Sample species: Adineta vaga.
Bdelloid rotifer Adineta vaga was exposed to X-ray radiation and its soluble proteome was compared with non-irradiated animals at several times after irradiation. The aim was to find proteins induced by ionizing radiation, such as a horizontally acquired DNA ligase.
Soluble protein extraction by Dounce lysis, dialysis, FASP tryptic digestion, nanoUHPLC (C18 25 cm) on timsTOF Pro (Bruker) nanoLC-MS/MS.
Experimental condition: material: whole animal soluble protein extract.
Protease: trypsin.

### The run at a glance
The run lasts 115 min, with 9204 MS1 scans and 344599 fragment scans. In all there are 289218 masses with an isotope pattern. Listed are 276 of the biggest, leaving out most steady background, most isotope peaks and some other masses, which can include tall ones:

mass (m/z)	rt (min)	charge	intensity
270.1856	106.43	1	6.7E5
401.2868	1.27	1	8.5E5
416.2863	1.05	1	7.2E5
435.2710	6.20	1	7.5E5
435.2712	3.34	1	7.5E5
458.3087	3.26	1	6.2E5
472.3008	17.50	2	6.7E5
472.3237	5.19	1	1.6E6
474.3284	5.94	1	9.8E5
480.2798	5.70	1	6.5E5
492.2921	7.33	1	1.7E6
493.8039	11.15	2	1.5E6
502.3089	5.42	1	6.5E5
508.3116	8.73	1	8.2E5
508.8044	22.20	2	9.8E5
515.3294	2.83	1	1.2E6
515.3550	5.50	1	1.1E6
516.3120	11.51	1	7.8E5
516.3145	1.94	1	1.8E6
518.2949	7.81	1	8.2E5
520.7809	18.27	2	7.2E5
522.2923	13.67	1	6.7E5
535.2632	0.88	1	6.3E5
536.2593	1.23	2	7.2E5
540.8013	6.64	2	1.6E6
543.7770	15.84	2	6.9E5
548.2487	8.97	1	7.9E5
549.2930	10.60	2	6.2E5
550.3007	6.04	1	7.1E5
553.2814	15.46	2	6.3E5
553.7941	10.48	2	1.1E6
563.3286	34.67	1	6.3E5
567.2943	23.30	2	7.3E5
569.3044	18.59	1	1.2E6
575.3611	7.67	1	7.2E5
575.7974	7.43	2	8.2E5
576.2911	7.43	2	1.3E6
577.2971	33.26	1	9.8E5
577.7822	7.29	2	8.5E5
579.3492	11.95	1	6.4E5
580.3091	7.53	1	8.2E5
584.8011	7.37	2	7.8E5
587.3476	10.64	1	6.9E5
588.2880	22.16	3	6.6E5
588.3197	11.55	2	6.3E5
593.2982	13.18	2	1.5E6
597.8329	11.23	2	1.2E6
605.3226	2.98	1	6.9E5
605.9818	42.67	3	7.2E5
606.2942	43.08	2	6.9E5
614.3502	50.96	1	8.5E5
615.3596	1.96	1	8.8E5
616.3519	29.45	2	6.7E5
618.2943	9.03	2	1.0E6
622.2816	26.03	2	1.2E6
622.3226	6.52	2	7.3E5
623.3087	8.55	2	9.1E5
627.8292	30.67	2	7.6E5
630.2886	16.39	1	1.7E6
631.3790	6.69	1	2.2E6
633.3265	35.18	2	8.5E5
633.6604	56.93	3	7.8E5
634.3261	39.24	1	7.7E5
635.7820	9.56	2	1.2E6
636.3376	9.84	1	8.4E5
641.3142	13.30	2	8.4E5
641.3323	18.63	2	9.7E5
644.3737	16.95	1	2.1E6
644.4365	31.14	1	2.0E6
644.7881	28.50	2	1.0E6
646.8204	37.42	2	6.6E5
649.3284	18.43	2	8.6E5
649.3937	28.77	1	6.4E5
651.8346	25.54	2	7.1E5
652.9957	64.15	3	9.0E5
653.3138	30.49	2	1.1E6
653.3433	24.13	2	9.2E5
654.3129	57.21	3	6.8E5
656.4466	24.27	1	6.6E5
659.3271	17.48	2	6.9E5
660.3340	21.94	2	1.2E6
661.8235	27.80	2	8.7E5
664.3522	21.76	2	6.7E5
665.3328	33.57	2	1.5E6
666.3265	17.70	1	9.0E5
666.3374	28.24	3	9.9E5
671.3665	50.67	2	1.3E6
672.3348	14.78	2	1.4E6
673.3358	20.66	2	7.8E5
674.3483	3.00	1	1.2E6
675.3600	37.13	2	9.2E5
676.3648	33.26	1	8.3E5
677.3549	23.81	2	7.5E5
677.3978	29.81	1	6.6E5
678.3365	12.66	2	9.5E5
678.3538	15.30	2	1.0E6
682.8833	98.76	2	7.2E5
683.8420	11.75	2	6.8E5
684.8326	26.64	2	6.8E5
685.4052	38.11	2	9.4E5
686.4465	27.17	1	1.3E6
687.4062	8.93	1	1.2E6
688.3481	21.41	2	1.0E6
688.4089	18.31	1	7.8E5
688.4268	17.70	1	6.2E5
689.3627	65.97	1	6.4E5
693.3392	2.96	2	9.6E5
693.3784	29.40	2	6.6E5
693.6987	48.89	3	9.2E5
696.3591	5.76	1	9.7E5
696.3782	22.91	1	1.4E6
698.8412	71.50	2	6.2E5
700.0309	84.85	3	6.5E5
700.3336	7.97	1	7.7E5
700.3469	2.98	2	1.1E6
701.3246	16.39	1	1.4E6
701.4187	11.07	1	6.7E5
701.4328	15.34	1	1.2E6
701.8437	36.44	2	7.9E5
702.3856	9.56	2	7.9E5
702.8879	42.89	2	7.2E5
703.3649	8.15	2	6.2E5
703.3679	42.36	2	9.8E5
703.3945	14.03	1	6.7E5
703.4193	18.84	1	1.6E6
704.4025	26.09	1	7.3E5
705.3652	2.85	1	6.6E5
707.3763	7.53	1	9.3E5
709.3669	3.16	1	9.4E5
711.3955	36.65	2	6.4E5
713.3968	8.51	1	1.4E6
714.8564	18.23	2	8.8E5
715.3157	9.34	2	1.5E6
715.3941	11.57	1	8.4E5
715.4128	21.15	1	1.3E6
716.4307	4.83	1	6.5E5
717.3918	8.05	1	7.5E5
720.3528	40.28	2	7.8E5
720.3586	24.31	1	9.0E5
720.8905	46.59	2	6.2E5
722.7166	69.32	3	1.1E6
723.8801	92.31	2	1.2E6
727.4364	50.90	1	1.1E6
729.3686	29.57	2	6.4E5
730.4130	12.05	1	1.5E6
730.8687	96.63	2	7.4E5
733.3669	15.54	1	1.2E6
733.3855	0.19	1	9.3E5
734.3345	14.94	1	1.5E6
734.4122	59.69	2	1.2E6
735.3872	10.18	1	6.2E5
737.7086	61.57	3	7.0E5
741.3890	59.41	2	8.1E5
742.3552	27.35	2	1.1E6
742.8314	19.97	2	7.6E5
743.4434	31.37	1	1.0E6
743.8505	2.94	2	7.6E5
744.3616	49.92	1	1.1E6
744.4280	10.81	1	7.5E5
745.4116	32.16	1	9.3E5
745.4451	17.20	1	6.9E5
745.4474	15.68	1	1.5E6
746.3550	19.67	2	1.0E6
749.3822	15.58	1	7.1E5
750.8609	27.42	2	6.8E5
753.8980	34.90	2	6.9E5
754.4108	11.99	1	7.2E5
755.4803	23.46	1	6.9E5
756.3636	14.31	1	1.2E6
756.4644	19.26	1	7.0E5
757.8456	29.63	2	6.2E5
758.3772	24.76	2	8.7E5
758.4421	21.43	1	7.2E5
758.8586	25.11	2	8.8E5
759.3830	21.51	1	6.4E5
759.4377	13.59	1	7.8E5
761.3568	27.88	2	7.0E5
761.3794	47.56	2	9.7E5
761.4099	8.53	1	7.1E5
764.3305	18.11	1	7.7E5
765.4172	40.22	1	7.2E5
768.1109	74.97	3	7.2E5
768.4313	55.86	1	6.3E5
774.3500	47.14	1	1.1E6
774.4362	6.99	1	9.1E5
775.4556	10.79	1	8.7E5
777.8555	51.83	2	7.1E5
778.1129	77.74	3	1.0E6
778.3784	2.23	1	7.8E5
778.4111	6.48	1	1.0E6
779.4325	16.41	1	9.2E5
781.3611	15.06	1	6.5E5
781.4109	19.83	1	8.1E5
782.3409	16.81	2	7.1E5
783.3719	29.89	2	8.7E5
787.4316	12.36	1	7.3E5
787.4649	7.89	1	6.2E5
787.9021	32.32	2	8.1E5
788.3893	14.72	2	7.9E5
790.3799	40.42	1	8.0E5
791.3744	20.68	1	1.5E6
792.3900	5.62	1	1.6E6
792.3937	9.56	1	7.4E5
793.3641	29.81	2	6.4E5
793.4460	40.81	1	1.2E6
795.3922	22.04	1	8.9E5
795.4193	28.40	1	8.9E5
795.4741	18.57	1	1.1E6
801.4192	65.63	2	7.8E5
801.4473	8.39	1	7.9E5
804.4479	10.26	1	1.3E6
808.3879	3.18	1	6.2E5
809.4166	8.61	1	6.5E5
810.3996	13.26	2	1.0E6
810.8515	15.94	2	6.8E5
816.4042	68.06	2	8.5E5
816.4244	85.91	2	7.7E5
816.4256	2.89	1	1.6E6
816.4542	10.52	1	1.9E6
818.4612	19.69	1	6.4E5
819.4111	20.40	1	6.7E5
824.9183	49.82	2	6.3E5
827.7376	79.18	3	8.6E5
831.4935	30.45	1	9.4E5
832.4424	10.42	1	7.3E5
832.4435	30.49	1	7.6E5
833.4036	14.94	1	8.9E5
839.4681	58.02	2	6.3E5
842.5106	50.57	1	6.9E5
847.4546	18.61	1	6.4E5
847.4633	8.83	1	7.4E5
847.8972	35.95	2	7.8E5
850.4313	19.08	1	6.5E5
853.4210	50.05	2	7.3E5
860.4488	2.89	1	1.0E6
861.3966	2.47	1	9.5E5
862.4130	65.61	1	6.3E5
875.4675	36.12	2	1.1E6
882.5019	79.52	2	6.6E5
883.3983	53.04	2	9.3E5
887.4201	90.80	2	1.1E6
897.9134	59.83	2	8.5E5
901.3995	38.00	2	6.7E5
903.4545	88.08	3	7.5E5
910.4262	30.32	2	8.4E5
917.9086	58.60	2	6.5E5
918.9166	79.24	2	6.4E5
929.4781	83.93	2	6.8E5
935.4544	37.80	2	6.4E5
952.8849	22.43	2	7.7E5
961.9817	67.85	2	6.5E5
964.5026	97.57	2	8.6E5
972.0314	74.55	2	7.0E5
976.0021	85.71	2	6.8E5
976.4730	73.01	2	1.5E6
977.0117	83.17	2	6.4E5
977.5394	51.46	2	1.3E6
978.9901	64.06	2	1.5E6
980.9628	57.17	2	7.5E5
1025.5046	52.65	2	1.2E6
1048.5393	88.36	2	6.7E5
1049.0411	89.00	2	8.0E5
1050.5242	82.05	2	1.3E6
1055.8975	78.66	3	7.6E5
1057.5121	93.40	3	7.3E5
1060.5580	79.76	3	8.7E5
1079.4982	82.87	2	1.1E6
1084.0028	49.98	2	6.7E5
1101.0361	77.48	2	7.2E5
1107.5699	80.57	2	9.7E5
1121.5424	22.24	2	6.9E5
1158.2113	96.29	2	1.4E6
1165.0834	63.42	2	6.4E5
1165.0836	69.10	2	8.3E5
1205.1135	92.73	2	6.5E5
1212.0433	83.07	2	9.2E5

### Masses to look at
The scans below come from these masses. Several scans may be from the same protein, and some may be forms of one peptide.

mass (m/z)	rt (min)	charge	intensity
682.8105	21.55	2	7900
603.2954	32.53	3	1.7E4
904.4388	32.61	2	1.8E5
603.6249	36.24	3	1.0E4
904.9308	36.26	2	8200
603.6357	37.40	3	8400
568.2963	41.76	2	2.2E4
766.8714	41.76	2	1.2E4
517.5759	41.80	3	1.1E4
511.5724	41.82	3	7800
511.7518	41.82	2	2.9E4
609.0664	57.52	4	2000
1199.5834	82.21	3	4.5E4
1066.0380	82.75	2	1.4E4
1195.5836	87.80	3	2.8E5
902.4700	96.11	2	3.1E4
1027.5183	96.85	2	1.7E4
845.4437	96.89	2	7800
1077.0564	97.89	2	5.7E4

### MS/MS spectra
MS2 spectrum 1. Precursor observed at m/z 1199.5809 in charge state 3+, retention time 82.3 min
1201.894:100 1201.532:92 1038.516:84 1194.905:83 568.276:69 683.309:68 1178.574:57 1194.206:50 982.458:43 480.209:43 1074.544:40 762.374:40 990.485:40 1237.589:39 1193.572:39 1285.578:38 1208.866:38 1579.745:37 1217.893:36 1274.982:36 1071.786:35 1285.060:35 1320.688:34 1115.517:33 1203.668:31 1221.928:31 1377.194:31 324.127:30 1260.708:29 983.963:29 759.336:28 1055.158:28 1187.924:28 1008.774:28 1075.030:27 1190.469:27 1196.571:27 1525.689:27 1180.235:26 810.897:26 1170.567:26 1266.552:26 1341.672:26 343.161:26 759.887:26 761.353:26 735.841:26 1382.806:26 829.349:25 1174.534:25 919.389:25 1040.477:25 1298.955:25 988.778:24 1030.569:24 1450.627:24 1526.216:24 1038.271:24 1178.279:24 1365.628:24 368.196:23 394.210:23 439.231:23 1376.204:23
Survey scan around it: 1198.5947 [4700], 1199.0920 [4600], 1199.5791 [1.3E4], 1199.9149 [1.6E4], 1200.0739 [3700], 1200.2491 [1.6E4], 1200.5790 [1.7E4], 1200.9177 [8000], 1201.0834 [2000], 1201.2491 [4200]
Explained peaks: nothing assigned
Likeliest peptide: none found

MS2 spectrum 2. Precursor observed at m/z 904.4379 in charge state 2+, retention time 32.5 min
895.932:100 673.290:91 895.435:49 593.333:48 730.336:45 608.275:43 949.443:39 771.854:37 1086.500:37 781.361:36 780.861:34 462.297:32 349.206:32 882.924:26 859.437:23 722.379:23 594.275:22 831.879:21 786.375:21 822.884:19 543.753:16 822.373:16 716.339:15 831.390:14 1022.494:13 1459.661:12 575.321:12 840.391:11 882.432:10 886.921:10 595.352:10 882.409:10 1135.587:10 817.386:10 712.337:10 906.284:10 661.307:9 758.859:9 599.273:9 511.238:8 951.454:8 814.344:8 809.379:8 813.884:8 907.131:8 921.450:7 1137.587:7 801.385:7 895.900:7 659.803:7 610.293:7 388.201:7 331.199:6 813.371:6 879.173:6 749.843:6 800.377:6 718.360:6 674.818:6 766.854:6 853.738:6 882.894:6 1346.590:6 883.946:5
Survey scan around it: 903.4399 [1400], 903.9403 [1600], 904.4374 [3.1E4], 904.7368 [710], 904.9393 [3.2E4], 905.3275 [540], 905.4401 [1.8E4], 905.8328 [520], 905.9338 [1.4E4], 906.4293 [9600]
Explained peaks:
y3-H2O 331.199
y3 349.206
y4 462.297
HEMI internal 511.238
b9^2 543.753
y5-H2O 575.321
y5 593.333
b10-H2O^2 599.273
b10^2 608.275
b6 673.290
y6 722.379
b12^2 730.336
y13-H2O^2 766.854
b13-H2O^2 771.854
b13^2 780.861
b13^2+i 781.361
b7 786.375
b14-H2O^2 822.373
b14-NH3^2 822.884
b14^2 831.390
y7 859.437
p-H2O^2 895.435
p-NH3^2 895.932
a8 921.450
b8 949.443
y8 1022.494
b9 1086.500
y9 1135.587
b11 1346.590
b12 1459.661
Likeliest peptide: TREGNDLYHEMITTK
Match confidence: secure, 99%
Source protein: ATP synthase subunit beta (JYZ213_LOCUS24259, A0A818NDU0, Adineta steineri)

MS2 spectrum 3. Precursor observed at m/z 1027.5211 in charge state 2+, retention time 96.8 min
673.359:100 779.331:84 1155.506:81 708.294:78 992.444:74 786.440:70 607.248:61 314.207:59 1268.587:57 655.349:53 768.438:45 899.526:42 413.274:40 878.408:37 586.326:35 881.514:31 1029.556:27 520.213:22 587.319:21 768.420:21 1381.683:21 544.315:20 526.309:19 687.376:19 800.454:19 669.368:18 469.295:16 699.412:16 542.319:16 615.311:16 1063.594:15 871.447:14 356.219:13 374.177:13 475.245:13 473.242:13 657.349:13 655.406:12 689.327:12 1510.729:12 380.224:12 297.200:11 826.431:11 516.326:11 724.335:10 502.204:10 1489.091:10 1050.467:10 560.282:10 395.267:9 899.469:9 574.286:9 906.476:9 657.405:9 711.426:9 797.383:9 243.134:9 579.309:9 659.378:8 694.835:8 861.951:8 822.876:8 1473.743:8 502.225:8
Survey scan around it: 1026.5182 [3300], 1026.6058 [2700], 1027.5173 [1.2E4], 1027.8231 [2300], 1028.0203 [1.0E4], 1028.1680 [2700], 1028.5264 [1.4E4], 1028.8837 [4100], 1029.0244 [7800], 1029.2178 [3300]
Explained peaks:
EL internal 243.134
b3 314.207
ELI internal 356.219
MEL internal 374.177
b4-H2O 395.267
b4 413.274
LVME internal 473.242
y5-H2O 502.204
y5 520.213
b5-H2O 526.309
b5 544.315
y6 607.248
b6-H2O 655.349
b6 673.359
y7 708.294
b7-H2O 768.438
y8 779.331
b7 786.440
y9 878.408
b8-H2O 881.514
b8 899.526
y10 992.444
y11 1155.506
y12 1268.587
y13 1381.683
y14 1510.729
Likeliest peptide: TVLVMELIYNVATSHGGYS
Match confidence: secure, 99%
Source protein: ATP synthase subunit beta (JYZ213_LOCUS24259, A0A818NDU0, Adineta steineri)

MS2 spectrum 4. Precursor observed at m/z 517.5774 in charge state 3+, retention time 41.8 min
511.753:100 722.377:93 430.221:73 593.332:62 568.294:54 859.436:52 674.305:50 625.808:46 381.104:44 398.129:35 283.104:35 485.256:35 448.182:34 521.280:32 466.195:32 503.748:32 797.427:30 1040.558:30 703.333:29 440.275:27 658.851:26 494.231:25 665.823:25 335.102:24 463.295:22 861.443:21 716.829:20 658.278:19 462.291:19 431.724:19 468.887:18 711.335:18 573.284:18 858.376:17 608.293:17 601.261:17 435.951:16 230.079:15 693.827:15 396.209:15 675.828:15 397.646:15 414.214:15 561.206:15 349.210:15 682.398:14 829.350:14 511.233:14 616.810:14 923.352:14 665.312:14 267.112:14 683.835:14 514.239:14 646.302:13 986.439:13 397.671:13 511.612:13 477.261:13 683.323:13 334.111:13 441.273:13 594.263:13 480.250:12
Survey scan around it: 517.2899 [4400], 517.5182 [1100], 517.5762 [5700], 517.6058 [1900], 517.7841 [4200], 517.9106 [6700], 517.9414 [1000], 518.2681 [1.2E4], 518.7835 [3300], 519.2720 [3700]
Relative to scan 2, this peptide measures about 257.15 Da lighter. Shared peaks include that scan's y3, y4, y5, y6 and y7. Moved by the same mass: scan 2's b9 to 829.350 (b7 here).
Explained peaks:
ND internal 230.079
b3-H2O 283.104
y3 349.210
b4-H2O 398.129
LYH internal 414.214
y7^2 430.221
y4 462.291
HEMI internal 511.233
y8^2 511.753
y9^2 568.294
y5 593.332
y10-H2O^2 616.810
y10^2 625.808
y12^2 711.335
y6 722.377
b7 829.350
y7 859.436
Likeliest peptide: EGNDLYHEMITTK
Match confidence: secure, 99%
Source protein: ATP synthase subunit beta (JYZ213_LOCUS24259, A0A818NDU0, Adineta steineri)

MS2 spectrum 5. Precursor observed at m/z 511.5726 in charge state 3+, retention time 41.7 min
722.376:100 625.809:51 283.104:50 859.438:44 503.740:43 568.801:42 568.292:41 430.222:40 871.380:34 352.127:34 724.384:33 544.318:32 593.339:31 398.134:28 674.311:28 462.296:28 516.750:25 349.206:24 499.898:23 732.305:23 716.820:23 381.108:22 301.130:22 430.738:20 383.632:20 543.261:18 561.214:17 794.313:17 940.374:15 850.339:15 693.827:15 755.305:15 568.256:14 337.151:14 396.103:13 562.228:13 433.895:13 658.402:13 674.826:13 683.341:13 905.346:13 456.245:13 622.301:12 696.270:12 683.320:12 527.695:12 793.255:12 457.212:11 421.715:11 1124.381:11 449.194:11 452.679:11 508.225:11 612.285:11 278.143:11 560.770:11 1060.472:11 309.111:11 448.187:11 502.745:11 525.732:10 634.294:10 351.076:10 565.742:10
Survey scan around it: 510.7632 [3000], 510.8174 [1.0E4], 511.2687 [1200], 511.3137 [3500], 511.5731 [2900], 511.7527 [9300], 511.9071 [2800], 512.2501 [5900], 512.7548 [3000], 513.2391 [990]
Relative to scan 4, this peptide measures about 18.01 Da lighter. Shared peaks include that scan's y3, y4, y5, y6, y7, y7^2, y9^2 and y10^2.
Explained peaks:
b3 283.104
YH internal 301.130
y3 349.206
b4-NH3 381.108
b4 398.134
y7-NH3^2 421.715
y7^2 430.222
y4 462.296
y8-H2O^2 502.745
b9-NH3^2 527.695
LYHE internal 543.261
YHEM internal 561.214
y9^2 568.292
y5 593.339
y10^2 625.809
y11-NH3^2 674.311
y6 722.376
b7-NH3 794.313
y7 859.438
b8 940.374
Likeliest peptide: E[Dehydrated]GNDLYHEMITTK
Match confidence: favoured, 65%
Other possibilities: EGND[Dehydrated]LYHEMITTK - outside chance, 20%
Too few site-determining ions to place the modification firmly.
Source protein: ATP synthase subunit beta (JYZ213_LOCUS24259, A0A818NDU0, Adineta steineri)

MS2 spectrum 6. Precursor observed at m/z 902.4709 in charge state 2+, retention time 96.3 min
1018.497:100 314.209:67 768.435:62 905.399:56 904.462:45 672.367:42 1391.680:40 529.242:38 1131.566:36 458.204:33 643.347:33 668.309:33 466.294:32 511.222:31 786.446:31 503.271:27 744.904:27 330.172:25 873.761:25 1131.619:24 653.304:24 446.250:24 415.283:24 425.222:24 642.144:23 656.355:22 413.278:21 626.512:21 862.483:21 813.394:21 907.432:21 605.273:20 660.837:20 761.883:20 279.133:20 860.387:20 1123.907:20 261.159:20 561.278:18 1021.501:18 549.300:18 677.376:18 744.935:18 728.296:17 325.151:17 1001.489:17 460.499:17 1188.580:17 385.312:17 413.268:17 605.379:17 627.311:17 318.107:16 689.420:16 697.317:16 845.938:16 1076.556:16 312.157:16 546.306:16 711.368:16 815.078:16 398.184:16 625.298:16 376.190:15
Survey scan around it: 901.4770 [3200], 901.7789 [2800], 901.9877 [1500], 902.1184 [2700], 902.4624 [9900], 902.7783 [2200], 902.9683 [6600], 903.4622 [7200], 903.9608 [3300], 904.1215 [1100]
Compared with scan 3, the neutral mass is about 250.10 Da lighter. Recurring here: that scan's b3, b4 and b7. Shifted by that mass: that scan's y7 to 458.204 (y5 here), y8 to 529.242 (y6 here), y11 to 905.399 (y9 here), y12 to 1018.497 (y10 here), y13 to 1131.566 (y11 here).
Explained peaks:
b3 314.209
b4 413.278
y5 458.204
y6-H2O 511.222
y6 529.242
b7-H2O 768.435
b7 786.446
y9 905.399
y10 1018.497
y11 1131.566
y13 1391.680
Likeliest peptide: TVLVMELIYNVATSHGG
Match confidence: probable, 90%
Source protein: ATP synthase subunit beta (JYZ213_LOCUS24259, A0A818NDU0, Adineta steineri)

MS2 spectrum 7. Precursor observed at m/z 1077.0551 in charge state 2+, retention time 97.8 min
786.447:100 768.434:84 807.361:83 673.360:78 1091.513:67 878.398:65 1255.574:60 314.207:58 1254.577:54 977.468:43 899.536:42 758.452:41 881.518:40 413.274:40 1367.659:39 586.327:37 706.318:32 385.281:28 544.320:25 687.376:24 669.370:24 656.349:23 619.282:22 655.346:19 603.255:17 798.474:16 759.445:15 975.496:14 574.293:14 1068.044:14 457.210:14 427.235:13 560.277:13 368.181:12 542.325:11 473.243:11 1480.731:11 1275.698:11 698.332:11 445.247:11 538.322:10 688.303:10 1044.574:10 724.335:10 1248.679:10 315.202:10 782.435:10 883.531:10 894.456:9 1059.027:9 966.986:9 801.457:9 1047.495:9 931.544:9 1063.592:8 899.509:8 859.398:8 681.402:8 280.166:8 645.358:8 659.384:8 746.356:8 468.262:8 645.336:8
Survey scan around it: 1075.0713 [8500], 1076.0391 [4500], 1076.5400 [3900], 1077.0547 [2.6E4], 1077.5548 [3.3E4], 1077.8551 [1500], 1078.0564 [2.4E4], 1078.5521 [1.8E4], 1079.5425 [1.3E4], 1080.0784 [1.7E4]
Against scan 3, this peptide measures about 99.07 Da heavier. Shared peaks include scan 3's b3, b4, b5, b6, b7 and b8. Shifted by that mass: scan 3's y5 to 619.282 (y6 here), y6 to 706.318 (y7 here), y7 to 807.361 (y8 here), y8 to 878.398 (y9 here), y9 to 977.468 (y10 here).
Explained peaks:
b3 314.207
y3 368.181
a4 385.281
b4 413.274
LVME internal 473.243
b5 544.320
y6 619.282
b6-H2O 655.346
b6 673.360
y7-H2O 688.303
y7 706.318
a7 758.452
b7-H2O 768.434
b7 786.447
y8 807.361
y9 878.398
b8-H2O 881.518
b8 899.536
y10 977.468
b9-H2O 1044.574
p-H2O^2 1068.044
y11 1091.513
y12 1254.577
y12+i 1255.574
b11 1275.698
y13 1367.659
y14 1480.731
Likeliest peptide: TVLVMELIYNVATSHGGYSV
Match confidence: secure, 99%
Source protein: ATP synthase subunit beta (JYZ213_LOCUS24259, A0A818NDU0, Adineta steineri)

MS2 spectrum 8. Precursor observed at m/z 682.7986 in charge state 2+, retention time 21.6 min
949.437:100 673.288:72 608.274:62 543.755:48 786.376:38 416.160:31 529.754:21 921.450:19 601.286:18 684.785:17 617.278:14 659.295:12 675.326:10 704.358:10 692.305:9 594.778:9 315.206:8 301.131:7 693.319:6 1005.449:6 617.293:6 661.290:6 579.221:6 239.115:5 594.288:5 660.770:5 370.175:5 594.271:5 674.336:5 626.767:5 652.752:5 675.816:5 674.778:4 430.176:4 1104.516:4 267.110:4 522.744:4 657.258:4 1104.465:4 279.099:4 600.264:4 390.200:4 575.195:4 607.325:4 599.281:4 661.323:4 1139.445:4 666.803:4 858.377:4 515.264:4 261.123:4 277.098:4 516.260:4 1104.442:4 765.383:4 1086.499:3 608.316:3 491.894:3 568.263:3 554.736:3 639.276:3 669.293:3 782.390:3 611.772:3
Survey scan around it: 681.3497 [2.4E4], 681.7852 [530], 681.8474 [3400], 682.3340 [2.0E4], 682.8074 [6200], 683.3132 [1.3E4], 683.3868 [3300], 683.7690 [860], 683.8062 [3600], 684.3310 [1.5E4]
Relative to scan 2, the neutral mass is about 443.28 Da lighter. Shared peaks include scan 2's b6, b7, b8, b9, b9^2 and b10^2. Moved by the same mass: scan 2's y6 to 279.099 (y2 here), y7 to 416.160 (y3 here), y8 to 579.221 (y4 here), y9 to 692.305 (y5 here).
Explained peaks:
HE-CO internal 239.115
HE internal 267.110
y2 279.099
YH internal 301.131
b3-NH3 370.175
y3 416.160
b9^2 543.755
y4 579.221
b10^2 608.274
b6 673.288
y5 692.305
b7 786.376
b8 949.437
b9 1086.499
Likeliest peptide: TREGNDLYHEM
Match confidence: secure, 99%
Source protein: ATP synthase subunit beta (JYZ213_LOCUS24259, A0A818NDU0, Adineta steineri)

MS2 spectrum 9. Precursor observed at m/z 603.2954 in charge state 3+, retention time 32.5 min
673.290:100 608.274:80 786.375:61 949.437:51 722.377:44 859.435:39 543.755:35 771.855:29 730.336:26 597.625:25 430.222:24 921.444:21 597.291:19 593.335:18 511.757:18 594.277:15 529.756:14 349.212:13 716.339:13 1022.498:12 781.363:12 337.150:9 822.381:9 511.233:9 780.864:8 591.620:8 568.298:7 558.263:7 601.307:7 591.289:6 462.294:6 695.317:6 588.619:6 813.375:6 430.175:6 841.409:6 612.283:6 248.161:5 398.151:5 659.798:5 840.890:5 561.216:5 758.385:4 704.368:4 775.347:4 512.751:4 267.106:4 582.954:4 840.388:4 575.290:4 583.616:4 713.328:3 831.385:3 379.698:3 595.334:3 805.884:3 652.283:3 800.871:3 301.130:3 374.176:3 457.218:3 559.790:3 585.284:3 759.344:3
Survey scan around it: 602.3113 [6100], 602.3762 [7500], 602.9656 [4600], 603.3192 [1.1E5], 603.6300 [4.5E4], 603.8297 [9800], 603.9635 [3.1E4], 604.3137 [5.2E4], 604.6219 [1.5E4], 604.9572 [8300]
The same neutral mass as scan 2, at another charge and at about the same time. The peaks in common include scan 2's b13^2, b14^2, y3, y4, y5, y6, y7 and y8.
Explained peaks:
y2 248.161
YH internal 301.130
b6^2 337.150
y3 349.212
EMI internal 374.176
HEM internal 398.151
YHE internal 430.175
y7^2 430.222
REGN internal 457.218
y4 462.294
HEMI internal 511.233
y8^2 511.757
b9^2 543.755
b5 558.263
YHEM internal 561.216
y9^2 568.298
y5 593.335
p-H2O^3 597.291
p-NH3^3 597.625
b10^2 608.274
b6 673.290
y6-H2O 704.368
y6 722.377
b12^2 730.336
a7 758.385
b13-H2O^2 771.855
b13^2 780.864
b13^2+i 781.363
b7 786.375
b14-H2O^2 822.381
b14^2 831.385
y7 859.435
a8 921.444
b8 949.437
y8 1022.498
Likeliest peptide: TREGNDLYHEMITTK
Match confidence: secure, 99%
Source protein: ATP synthase subunit beta (JYZ213_LOCUS24259, A0A818NDU0, Adineta steineri)

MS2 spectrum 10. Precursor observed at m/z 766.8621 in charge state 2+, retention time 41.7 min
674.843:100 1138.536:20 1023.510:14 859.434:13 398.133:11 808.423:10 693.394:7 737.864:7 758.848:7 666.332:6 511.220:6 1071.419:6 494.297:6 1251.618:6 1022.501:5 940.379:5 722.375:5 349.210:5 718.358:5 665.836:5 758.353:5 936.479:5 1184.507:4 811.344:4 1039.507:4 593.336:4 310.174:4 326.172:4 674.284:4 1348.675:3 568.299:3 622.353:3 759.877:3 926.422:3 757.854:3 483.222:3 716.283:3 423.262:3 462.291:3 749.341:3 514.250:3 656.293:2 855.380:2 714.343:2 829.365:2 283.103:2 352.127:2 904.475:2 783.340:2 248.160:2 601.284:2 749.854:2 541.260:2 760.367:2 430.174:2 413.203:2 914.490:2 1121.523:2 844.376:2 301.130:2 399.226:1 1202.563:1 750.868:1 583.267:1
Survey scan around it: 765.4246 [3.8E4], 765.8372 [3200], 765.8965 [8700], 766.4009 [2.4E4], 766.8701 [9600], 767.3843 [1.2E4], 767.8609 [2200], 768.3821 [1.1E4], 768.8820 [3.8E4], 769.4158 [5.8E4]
Relative to scan 4, the neutral mass is about 18.00 Da lighter. Shared peaks include scan 4's y3, y4, y5, y6, y7 and y9^2. Moved by the same mass: that scan's b7 to 811.344.
Explained peaks:
y2 248.160
b3 283.103
y3 349.210
b4 398.133
YHE internal 430.174
y4 462.291
a5 483.222
b5 511.220
y9^2 568.299
y5 593.336
b6 674.284
y6 722.375
p-H2O^2 757.854
p-NH3^2 758.353
p-NH3^2+i 758.848
a7 783.340
b7 811.344
y7 859.434
b8 940.379
y8 1022.501
b9 1071.419
b10 1184.507
Likeliest peptide: [Glu->pyro-Glu]-EGNDLYHEMITTK
Match confidence: favoured, 75%
Source protein: ATP synthase subunit beta (JYZ213_LOCUS24259, A0A818NDU0, Adineta steineri), if the peptide is right

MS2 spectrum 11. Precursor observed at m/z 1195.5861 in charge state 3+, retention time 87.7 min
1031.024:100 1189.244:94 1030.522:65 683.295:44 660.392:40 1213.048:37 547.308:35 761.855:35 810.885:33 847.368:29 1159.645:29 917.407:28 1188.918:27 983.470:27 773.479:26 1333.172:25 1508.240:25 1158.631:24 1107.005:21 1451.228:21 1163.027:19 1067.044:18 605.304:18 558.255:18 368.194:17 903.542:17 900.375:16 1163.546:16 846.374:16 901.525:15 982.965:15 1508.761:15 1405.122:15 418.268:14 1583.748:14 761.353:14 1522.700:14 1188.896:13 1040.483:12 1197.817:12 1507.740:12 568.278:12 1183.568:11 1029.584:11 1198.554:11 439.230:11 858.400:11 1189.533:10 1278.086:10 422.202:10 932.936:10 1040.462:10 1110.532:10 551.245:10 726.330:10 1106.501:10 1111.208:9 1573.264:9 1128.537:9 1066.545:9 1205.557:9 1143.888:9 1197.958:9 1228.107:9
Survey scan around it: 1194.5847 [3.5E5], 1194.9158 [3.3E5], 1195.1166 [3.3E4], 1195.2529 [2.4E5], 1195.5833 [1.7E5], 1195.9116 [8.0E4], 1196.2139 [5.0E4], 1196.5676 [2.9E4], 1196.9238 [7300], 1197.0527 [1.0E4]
Explained peaks:
b4 368.194
y4 418.268
b5-NH3 422.202
b5 439.230
y5 547.308
PPFTD internal 558.255
y6 660.392
y7 773.479
y8 901.525
b18^2 932.936
b19^2 983.470
y9 1029.584
y18^2 1030.522
y18^2+i 1031.024
b21^2 1106.501
b21^2+i 1107.005
y30^3 1110.532
y10 1158.631
y10+i 1159.645
p-H2O^3 1188.896
p-NH3^3 1189.244
b23^2 1213.048
Likeliest peptide: GPVNADDYAPIH[Oxidation]ADAPPFTDMNVEQQILETGIK isolated at M+2
Match confidence: uncertain, 45%
Other possibilities: GPVNADDYAP[Oxidation]IHADAPPFTDMNVEQQILETGIK isolated at M+2 - uncertain, 40%
Too few site-determining ions to place the modification firmly.
Source protein: ATP synthase subunit beta (JYZ213_LOCUS24259, A0A818NDU0, Adineta steineri), if the peptide is right

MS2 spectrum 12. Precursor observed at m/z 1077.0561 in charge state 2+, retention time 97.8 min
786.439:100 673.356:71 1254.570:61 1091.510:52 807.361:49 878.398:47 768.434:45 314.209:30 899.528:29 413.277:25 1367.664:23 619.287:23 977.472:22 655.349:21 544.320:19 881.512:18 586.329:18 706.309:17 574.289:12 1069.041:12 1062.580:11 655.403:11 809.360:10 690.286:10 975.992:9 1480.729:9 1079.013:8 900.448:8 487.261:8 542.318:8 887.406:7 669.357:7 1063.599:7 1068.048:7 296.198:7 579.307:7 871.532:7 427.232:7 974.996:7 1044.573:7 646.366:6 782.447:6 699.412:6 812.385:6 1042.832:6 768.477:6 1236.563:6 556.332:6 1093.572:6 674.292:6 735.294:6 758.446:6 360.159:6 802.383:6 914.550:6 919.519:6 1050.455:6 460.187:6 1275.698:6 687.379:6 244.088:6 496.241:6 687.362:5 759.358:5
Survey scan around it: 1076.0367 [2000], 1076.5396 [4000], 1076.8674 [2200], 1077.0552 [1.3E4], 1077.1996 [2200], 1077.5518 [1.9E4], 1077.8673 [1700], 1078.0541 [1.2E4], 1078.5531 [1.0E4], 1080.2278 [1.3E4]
The same precursor as scan 7 and at about the same time. Recurring here: that scan's y7, y8, y9, y10, y11, y12, y13 and y14.
Explained peaks:
b3-H2O 296.198
b3 314.209
VME internal 360.159
b4 413.277
MELI internal 487.261
b5 544.320
y6 619.287
b6-H2O 655.349
b6 673.356
y7 706.309
a7 758.446
b7-H2O 768.434
b7 786.439
y8 807.361
a8 871.532
y9 878.398
b8-H2O 881.512
b8 899.528
b18^2 974.996
y10 977.472
b9-H2O 1044.573
b9 1062.580
p-H2O^2 1068.048
y11 1091.510
y12-H2O 1236.563
y12 1254.570
b11 1275.698
y13 1367.664
y14 1480.729
Likeliest peptide: TVLVMELIYNVATSHGGYSV
Match confidence: secure, 99%
Source protein: ATP synthase subunit beta (JYZ213_LOCUS24259, A0A818NDU0, Adineta steineri)

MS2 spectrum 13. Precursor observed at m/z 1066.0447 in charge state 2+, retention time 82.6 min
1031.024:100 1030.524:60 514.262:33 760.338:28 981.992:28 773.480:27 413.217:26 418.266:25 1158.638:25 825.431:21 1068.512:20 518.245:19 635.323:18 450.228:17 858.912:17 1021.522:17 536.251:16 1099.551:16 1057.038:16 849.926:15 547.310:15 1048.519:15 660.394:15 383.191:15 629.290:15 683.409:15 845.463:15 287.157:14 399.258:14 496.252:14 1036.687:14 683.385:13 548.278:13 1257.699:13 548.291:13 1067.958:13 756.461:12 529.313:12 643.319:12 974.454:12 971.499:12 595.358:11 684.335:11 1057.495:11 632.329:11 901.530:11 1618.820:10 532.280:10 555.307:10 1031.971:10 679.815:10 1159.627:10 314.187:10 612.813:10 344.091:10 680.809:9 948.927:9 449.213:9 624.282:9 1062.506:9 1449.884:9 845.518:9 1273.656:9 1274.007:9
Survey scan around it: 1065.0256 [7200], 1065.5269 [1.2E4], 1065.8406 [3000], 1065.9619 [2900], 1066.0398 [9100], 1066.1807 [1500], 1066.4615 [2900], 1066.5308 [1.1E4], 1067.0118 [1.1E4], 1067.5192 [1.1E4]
Explained peaks:
b4 413.217
y4 418.266
b5-H2O 496.252
b5 514.262
y5 547.310
b6 629.290
y6 660.394
y7-NH3 756.461
b7 760.338
y7 773.480
y8 901.530
y17^2 981.992
y18-H2O^2 1021.522
y18^2 1030.524
y18^2+i 1031.024
p-H2O^2 1057.038
y10 1158.638
y11 1257.699
Likeliest peptide: APPFTDMNVEQQILETGIK
Match confidence: secure, 99%
Source protein: ATP synthase subunit beta (JYZ213_LOCUS24259, A0A818NDU0, Adineta steineri)

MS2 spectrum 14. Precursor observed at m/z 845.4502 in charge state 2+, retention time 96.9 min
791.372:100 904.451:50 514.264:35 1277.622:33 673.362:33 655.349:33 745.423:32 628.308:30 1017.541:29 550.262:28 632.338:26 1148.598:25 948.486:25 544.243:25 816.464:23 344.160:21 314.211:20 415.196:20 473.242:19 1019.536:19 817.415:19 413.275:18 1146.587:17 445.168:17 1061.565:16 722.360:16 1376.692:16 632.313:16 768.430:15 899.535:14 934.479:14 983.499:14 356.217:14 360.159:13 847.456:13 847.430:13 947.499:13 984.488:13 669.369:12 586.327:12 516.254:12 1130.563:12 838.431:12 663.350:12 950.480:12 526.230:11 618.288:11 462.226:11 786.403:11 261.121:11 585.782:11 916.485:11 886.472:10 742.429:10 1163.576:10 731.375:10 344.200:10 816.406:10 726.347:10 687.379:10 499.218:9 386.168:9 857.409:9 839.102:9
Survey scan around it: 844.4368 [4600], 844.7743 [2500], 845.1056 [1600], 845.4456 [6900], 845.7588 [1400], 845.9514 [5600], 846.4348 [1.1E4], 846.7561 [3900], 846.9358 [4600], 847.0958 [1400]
Compared with scan 6, this peptide measures about 114.04 Da lighter. The peaks in common include scan 6's b3 and b4. Shifted by that mass: scan 6's y5 to 344.160 (y3 here), y6 to 415.196 (y4 here), y9 to 791.372 (y7 here), y10 to 904.451 (y8 here), y11 to 1017.541 (y9 here).
Explained peaks:
b3 314.211
y3 344.160
LVM internal 344.200
ELI internal 356.217
VME internal 360.159
b4 413.275
y4 415.196
LVME internal 473.242
y5 514.264
y6 628.308
b6-H2O 655.349
b6 673.362
b7-H2O 768.430
y14-NH3^2 786.403
y7 791.372
b8 899.535
y8 904.451
y9 1017.541
y10 1146.587
y11 1277.622
y12 1376.692
Likeliest peptide: TVLVMELIYNVATSH
Match confidence: secure, 99%
Source protein: ATP synthase subunit beta (JYZ213_LOCUS24259, A0A818NDU0, Adineta steineri)

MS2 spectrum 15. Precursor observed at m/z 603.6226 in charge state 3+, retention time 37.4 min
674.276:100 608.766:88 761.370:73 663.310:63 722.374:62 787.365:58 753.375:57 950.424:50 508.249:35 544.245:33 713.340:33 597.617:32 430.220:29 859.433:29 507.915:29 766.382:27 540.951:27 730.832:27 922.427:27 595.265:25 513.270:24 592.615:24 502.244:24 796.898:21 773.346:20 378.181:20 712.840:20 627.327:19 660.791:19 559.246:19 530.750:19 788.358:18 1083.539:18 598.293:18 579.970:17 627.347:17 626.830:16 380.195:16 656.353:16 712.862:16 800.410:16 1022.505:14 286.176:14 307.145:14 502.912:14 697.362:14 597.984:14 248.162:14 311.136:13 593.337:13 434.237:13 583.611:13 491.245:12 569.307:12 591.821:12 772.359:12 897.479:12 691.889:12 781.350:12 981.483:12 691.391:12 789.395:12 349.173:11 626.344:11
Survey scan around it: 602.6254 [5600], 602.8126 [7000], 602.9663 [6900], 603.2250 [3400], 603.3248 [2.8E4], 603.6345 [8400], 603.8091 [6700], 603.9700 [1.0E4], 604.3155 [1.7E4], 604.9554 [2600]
Against scan 9, the neutral mass is about 0.98 Da heavier. Recurring here: scan 9's y2, y5, y6, y7, y7^2 and y8. Shifted by that mass, divided by the ion's charge: that scan's b5 to 559.246, b6 to 674.276, b7 to 787.365, b8 to 950.424, b9^2 to 544.245.
Explained peaks:
y2 248.162
y7^2 430.220
b9^2 544.245
b5 559.246
y5 593.337
p-H2O^3 597.617
b10^2 608.766
b6 674.276
y6 722.374
b12^2 730.832
b13-H2O^2 772.359
b13^2 781.350
b7 787.365
y7 859.433
a8 922.427
b8 950.424
y8 1022.505
Likeliest peptide: TREGN[Deamidated]DLYHEMITTK
Match confidence: probable, 95%
Source protein: ATP synthase subunit beta (JYZ213_LOCUS24259, A0A818NDU0, Adineta steineri)

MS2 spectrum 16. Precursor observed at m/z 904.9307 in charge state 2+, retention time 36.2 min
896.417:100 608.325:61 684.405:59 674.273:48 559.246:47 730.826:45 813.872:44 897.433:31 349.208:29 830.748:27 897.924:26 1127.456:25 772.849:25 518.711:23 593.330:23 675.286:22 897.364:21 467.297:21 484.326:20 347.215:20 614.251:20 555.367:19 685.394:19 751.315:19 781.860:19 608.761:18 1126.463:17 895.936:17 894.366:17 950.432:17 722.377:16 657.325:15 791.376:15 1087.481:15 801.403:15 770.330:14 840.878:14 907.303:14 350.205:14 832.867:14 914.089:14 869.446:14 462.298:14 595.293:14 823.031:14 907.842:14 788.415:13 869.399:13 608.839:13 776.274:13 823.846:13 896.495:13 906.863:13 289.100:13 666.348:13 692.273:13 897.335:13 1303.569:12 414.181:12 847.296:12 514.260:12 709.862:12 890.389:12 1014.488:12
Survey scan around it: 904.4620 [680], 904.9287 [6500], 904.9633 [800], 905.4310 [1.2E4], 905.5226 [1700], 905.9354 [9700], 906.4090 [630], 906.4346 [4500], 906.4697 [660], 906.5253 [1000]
Same neutral mass as scan 15, in a different charge state. The peaks in common include that scan's b5, b6, b8, b10^2, b12^2, y5 and y6.
Explained peaks:
y3 349.208
y4 462.298
b5 559.246
y5 593.330
b10^2 608.761
b6 674.273
y6 722.377
b12^2 730.826
b7-NH3 770.330
b13-NH3^2 772.849
p-H2O^2 895.936
p-NH3^2 896.417
b8 950.432
b9 1087.481
Likeliest peptide: TREGN[Deamidated]DLYHEMITTK
Match confidence: secure, 98%
Source protein: ATP synthase subunit beta (JYZ213_LOCUS24259, A0A818NDU0, Adineta steineri)

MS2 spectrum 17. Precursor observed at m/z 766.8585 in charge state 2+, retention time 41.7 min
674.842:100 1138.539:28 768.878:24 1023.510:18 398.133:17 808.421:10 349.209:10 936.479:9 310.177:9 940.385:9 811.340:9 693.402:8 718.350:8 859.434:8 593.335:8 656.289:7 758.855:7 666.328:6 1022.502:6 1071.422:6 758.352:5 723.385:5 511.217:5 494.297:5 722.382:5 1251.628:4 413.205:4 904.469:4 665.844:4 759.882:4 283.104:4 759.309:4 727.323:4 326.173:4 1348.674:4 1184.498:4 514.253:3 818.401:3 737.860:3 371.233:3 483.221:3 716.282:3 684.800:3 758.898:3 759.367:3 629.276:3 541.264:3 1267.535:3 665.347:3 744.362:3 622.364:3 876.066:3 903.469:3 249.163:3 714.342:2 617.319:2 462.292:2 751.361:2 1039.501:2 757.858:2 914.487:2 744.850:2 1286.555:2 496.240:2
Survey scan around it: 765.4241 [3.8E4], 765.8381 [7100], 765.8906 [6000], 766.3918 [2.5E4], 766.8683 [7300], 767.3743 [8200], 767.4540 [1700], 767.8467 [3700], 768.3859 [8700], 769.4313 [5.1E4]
Relative to scan 4, the neutral mass is about 18.01 Da lighter. The peaks in common include that scan's y3, y4, y5, y6 and y7. Shifted by that mass: that scan's b7 to 811.340.
Explained peaks:
b3 283.104
y3 349.209
b4 398.133
y4 462.292
a5 483.221
b5 511.217
y5 593.335
b12-H2O^2 684.800
y6 722.382
p-H2O^2 757.858
p-NH3^2 758.352
p-NH3^2+i 758.855
b7 811.340
y7 859.434
b8 940.385
y8 1022.502
b9 1071.422
b10 1184.498
b11-H2O 1267.535
Likeliest peptide: [Glu->pyro-Glu]-EGNDLYHEMITTK
Match confidence: favoured, 75%
Source protein: ATP synthase subunit beta (JYZ213_LOCUS24259, A0A818NDU0, Adineta steineri), if the peptide is right

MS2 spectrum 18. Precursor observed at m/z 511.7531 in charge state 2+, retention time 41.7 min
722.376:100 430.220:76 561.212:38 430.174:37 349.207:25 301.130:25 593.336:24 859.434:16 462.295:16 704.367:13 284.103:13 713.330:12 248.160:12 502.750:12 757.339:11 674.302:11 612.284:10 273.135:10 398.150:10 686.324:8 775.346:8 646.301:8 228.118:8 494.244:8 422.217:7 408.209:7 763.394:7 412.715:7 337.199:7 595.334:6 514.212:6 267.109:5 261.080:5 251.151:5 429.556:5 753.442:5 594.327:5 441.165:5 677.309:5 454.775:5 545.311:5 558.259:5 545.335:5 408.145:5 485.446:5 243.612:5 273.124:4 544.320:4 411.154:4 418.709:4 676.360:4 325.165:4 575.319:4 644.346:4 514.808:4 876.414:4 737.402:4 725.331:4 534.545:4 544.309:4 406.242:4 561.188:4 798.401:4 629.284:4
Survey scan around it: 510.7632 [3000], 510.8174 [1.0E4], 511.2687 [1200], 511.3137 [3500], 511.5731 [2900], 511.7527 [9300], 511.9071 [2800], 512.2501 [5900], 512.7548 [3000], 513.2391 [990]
Against scan 4, this peptide measures about 528.22 Da lighter. The two peak together, so the shorter may have broken off the longer in the ion source. Recurring here: that scan's y3, y4, y5, y6, y7 and y7^2. Shifted by that mass: scan 4's b7 to 301.130 (b2 here).
Explained peaks:
y2 248.160
HE internal 267.109
a2 273.135
b2 301.130
y3 349.207
HEM internal 398.150
b3 430.174
y7^2 430.220
y4 462.295
p-H2O^2 502.750
b4 561.212
y5-H2O 575.319
y5 593.336
a5 646.301
b5 674.302
y6-H2O 704.367
y6 722.376
b6-H2O 757.339
b6 775.346
y7 859.434
Likeliest peptide: YHEMITTK
Match confidence: secure, 99%
Source protein: ATP synthase subunit beta (JYZ213_LOCUS24259, A0A818NDU0, Adineta steineri)

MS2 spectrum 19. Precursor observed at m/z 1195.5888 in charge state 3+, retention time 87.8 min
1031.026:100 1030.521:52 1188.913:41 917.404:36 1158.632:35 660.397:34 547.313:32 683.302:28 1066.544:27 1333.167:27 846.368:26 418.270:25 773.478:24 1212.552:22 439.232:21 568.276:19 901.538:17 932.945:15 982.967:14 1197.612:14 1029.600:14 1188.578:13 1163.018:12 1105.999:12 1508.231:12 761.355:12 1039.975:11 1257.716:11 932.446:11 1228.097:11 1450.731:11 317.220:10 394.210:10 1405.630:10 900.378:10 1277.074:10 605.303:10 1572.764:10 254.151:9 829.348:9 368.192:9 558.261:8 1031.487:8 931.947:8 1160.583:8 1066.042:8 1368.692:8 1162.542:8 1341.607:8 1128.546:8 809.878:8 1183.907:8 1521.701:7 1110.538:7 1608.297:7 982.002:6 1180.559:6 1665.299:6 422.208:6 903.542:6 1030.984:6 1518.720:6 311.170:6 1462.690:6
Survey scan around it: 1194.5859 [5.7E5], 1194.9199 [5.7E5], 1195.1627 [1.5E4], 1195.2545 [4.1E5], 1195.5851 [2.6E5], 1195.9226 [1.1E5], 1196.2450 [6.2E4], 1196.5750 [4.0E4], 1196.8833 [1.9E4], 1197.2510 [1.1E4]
Explained peaks:
b3 254.151
y3 317.220
b4 368.192
y4 418.270
b5-NH3 422.208
b5 439.232
y5 547.313
PPFTD internal 558.261
y6 660.397
y7 773.478
y8 901.538
b18^2 932.945
y17^2 982.002
y9 1029.600
y18^2 1030.521
y18^2+i 1031.026
y19^2 1066.042
y19^2+i 1066.544
y30^3 1110.538
y10 1158.632
p-H2O^3 1188.913
y11 1257.716
b25^2 1341.607
b26^2 1405.630
b28^2 1518.720
y28^2 1572.764
y29^2 1608.297
y30^2 1665.299
Likeliest peptide: GPVNADDYAPIH[Oxidation]ADAPPFTDMNVEQQILETGIK isolated at M+2
Match confidence: uncertain, 45%
Other possibilities: GPVNADDYAP[Oxidation]IHADAPPFTDMNVEQQILETGIK isolated at M+2 - uncertain, 40%
Too few site-determining ions to place the modification firmly.
Source protein: ATP synthase subunit beta (JYZ213_LOCUS24259, A0A818NDU0, Adineta steineri)

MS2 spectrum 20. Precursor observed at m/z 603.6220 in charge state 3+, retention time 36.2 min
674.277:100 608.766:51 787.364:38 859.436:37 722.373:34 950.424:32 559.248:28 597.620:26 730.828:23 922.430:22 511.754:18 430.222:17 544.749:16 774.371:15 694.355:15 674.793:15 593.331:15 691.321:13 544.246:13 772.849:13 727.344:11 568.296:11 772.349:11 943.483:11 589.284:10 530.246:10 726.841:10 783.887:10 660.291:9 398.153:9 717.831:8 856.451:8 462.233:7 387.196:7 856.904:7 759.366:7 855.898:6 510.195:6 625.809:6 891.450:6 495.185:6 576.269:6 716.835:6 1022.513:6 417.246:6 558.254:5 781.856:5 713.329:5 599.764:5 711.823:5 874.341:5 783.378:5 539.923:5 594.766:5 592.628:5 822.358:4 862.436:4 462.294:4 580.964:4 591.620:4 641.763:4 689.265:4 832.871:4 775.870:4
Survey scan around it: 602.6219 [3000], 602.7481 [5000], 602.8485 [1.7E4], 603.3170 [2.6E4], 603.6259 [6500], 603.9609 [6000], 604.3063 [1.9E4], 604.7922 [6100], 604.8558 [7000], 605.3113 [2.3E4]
The same precursor as scan 15. Recurring here: scan 15's b8, b9^2, b10^2, b12^2, y5, y6, y7 and y7^2.
Explained peaks:
b3 387.196
HEM internal 398.153
y7^2 430.222
y4 462.294
y8^2 511.754
b9^2 544.246
b9^2+i 544.749
b5 559.248
y9^2 568.296
y5 593.331
p-H2O^3 597.620
b10-H2O^2 599.764
b10^2 608.766
y10^2 625.809
b6 674.277
y6 722.373
b12^2 730.828
a7 759.366
b13-H2O^2 772.349
b13-H2O^2+i 772.849
b7 787.364
y7 859.436
a8 922.430
b8 950.424
Likeliest peptide: TREGN[Deamidated]DLYHEMITTK
Match confidence: secure, 98%
Source protein: ATP synthase subunit beta (JYZ213_LOCUS24259, A0A818NDU0, Adineta steineri)

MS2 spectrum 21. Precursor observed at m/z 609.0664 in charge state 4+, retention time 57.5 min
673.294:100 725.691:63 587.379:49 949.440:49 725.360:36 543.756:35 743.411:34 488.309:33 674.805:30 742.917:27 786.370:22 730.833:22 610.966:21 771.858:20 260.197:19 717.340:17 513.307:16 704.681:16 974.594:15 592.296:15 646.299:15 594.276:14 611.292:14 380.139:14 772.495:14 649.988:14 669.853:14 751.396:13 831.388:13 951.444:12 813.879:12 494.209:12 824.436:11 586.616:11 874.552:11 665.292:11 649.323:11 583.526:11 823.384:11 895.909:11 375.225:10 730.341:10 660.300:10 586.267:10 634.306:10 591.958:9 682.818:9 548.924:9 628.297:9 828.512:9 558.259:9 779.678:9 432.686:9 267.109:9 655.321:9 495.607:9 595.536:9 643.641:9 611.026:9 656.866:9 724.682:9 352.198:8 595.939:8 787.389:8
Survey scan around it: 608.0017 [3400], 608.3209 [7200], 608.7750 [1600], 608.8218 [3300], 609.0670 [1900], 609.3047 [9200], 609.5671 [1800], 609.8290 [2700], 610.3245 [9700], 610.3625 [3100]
Relative to scan 9, the neutral mass is about 625.37 Da heavier. The peaks in common include scan 9's b5, b6, b7, b8, b9^2, b12^2 and b14^2. Shifted by that mass, divided by the ion's charge: scan 9's y3 to 974.594 (y8 here), y7^2 to 742.917 (y12^2 here), y8^2 to 824.436 (y13^2 here).
Explained peaks:
y2 260.197
HE internal 267.109
y3 375.225
y4 488.309
y12^3 495.607
K[Carbamidomethyl]VID internal 513.307
b9^2 543.756
b5 558.259
y5 587.379
b16^3 649.323
b11-NH3^2 665.292
b6 673.294
b18^3 725.360
b18^3+i 725.691
b12^2 730.341
y12^2 742.917
y12^2+i 743.411
b13-H2O^2 771.858
y6 772.495
b7 786.370
y13^2 824.436
b14^2 831.388
b8 949.440
y8 974.594
Likeliest peptide: TREGNDLYHEMITTK[Carbamidomethyl]VIDLK
Match confidence: probable, 90%
Source protein: ATP synthase subunit beta (JYZ213_LOCUS24259, A0A818NDU0, Adineta steineri)

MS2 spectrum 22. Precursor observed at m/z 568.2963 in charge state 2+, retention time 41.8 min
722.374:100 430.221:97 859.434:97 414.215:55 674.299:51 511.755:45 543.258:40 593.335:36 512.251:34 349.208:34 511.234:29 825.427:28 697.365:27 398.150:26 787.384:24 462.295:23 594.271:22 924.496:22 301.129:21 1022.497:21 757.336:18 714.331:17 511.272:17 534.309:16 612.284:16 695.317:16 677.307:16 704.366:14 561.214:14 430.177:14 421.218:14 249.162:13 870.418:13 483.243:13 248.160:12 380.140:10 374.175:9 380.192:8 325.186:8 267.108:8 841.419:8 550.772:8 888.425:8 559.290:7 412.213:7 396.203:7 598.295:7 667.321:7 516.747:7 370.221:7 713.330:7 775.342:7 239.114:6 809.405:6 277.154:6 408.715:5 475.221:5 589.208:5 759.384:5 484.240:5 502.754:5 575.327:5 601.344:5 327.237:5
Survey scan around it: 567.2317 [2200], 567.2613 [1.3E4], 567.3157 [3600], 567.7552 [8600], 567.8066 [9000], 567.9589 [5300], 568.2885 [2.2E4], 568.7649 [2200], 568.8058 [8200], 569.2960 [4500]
Compared with scan 18, this peptide measures about 113.09 Da heavier. The peaks in common include that scan's y2, y3, y4, y5, y6, y7 and y7^2. Moved by the same mass: scan 18's b2 to 414.215 (b3 here), b3 to 543.258 (b4 here), b4 to 674.299 (b5 here), b5 to 787.384 (b6 here), b6 to 888.425 (b7 here).
Explained peaks:
HE-CO internal 239.114
y2 248.160
a2 249.162
HE internal 267.108
b2 277.154
YH internal 301.129
y3 349.208
EMI internal 374.175
HEM-H2O internal 380.140
b3-H2O 396.203
HEM internal 398.150
b3 414.215
y7-H2O^2 421.218
y7^2 430.221
y4 462.295
EMIT internal 475.221
y8-H2O^2 502.754
HEMI internal 511.234
y8^2 511.755
b4 543.258
p-H2O^2 559.290
YHEM internal 561.214
y5-H2O 575.327
y5 593.335
b5 674.299
y6-H2O 704.366
y6 722.374
a6 759.384
b6 787.384
y7-H2O 841.419
y7 859.434
b7-H2O 870.418
b7 888.425
y8 1022.497
Likeliest peptide: LYHEMITTK
Match confidence: secure, 99%
Source protein: ATP synthase subunit beta (JYZ213_LOCUS24259, A0A818NDU0, Adineta steineri)

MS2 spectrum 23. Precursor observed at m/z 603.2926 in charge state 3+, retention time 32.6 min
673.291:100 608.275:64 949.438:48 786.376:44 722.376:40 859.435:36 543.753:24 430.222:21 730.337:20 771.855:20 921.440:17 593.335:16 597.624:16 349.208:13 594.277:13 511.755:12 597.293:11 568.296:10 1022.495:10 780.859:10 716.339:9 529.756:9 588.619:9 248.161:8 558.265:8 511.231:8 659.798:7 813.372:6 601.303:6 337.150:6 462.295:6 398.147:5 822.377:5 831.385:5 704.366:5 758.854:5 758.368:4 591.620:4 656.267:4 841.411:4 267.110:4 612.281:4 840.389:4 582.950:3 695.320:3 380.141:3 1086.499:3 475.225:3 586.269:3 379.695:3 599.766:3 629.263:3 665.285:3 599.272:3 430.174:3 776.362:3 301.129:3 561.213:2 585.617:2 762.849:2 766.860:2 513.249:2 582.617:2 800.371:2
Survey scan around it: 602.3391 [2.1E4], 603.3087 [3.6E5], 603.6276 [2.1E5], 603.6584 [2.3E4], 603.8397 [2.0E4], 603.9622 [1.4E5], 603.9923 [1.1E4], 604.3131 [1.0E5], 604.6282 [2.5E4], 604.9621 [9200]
Same neutral mass as scan 2, at another charge and at about the same time. The peaks in common include scan 2's b13^2, b14^2, y3, y4, y5, y6, y7 and y8.
Explained peaks:
y2 248.161
HE internal 267.110
YH internal 301.129
b6^2 337.150
y3 349.208
HEM-H2O internal 380.141
HEM internal 398.147
YHE internal 430.174
y7^2 430.222
y4 462.295
b8^2 475.225
HEMI internal 511.231
y8^2 511.755
b9^2 543.753
b5 558.265
YHEM internal 561.213
y9^2 568.296
y5 593.335
p-H2O^3 597.293
p-NH3^3 597.624
b10-H2O^2 599.272
b10-NH3^2 599.766
b10^2 608.275
b6-NH3 656.267
b11-NH3^2 665.285
b6 673.291
y6-H2O 704.366
y6 722.376
b12^2 730.337
y13-H2O^2 766.860
b13-H2O^2 771.855
b13^2 780.859
b7 786.376
b14-H2O^2 822.377
b14^2 831.385
y7 859.435
a8 921.440
b8 949.438
y8 1022.495
b9 1086.499
Likeliest peptide: TREGNDLYHEMITTK
Match confidence: secure, 99%
Source protein: ATP synthase subunit beta (JYZ213_LOCUS24259, A0A818NDU0, Adineta steineri)

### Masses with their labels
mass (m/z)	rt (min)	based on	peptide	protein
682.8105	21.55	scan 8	TREGNDLYHEM	ATP synthase subunit beta (A0A818NDU0)
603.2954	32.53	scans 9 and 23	TREGNDLYHEMITTK	ATP synthase subunit beta (A0A818NDU0)
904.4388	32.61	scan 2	TREGNDLYHEMITTK	ATP synthase subunit beta (A0A818NDU0)
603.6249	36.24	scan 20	TREGN[Deamidated]DLYHEMITTK	ATP synthase subunit beta (A0A818NDU0)
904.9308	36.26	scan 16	TREGN[Deamidated]DLYHEMITTK	ATP synthase subunit beta (A0A818NDU0)
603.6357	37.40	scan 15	TREGN[Deamidated]DLYHEMITTK	ATP synthase subunit beta (A0A818NDU0)
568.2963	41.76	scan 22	LYHEMITTK	ATP synthase subunit beta (A0A818NDU0)
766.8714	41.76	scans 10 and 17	[Glu->pyro-Glu]-EGNDLYHEMITTK (uncertain)	ATP synthase subunit beta (A0A818NDU0), if the peptide is right
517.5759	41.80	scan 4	EGNDLYHEMITTK	ATP synthase subunit beta (A0A818NDU0)
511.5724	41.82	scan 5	E[Dehydrated]GNDLYHEMITTK (site uncertain)	ATP synthase subunit beta (A0A818NDU0)
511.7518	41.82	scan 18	YHEMITTK	ATP synthase subunit beta (A0A818NDU0)
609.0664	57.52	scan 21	TREGNDLYHEMITTK[Carbamidomethyl]VIDLK	ATP synthase subunit beta (A0A818NDU0)
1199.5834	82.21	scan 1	unknown	-
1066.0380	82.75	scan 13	APPFTDMNVEQQILETGIK	ATP synthase subunit beta (A0A818NDU0)
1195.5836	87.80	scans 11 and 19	GPVNADDYAPIH[Oxidation]ADAPPFTDMNVEQQILETGIK isolated at M+2 (site uncertain)	ATP synthase subunit beta (A0A818NDU0)
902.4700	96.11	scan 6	TVLVMELIYNVATSHGG	ATP synthase subunit beta (A0A818NDU0)
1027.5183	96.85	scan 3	TVLVMELIYNVATSHGGYS	ATP synthase subunit beta (A0A818NDU0)
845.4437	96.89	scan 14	TVLVMELIYNVATSH	ATP synthase subunit beta (A0A818NDU0)
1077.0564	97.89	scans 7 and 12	TVLVMELIYNVATSHGGYSV	ATP synthase subunit beta (A0A818NDU0)

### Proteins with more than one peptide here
- Scans 2, 3, 4, 5, 6, 7, 8, 9, 12, 13, 14, 15, 16, 18, 19, 20, 21, 22 and 23: 12 peptides of ATP synthase subunit beta (JYZ213_LOCUS24259, A0A818NDU0, Adineta steineri). These scans cover residues 195-227, 252-271 and 279-298 of its 566 residues. Scans 10, 11 and 17 may belong here too.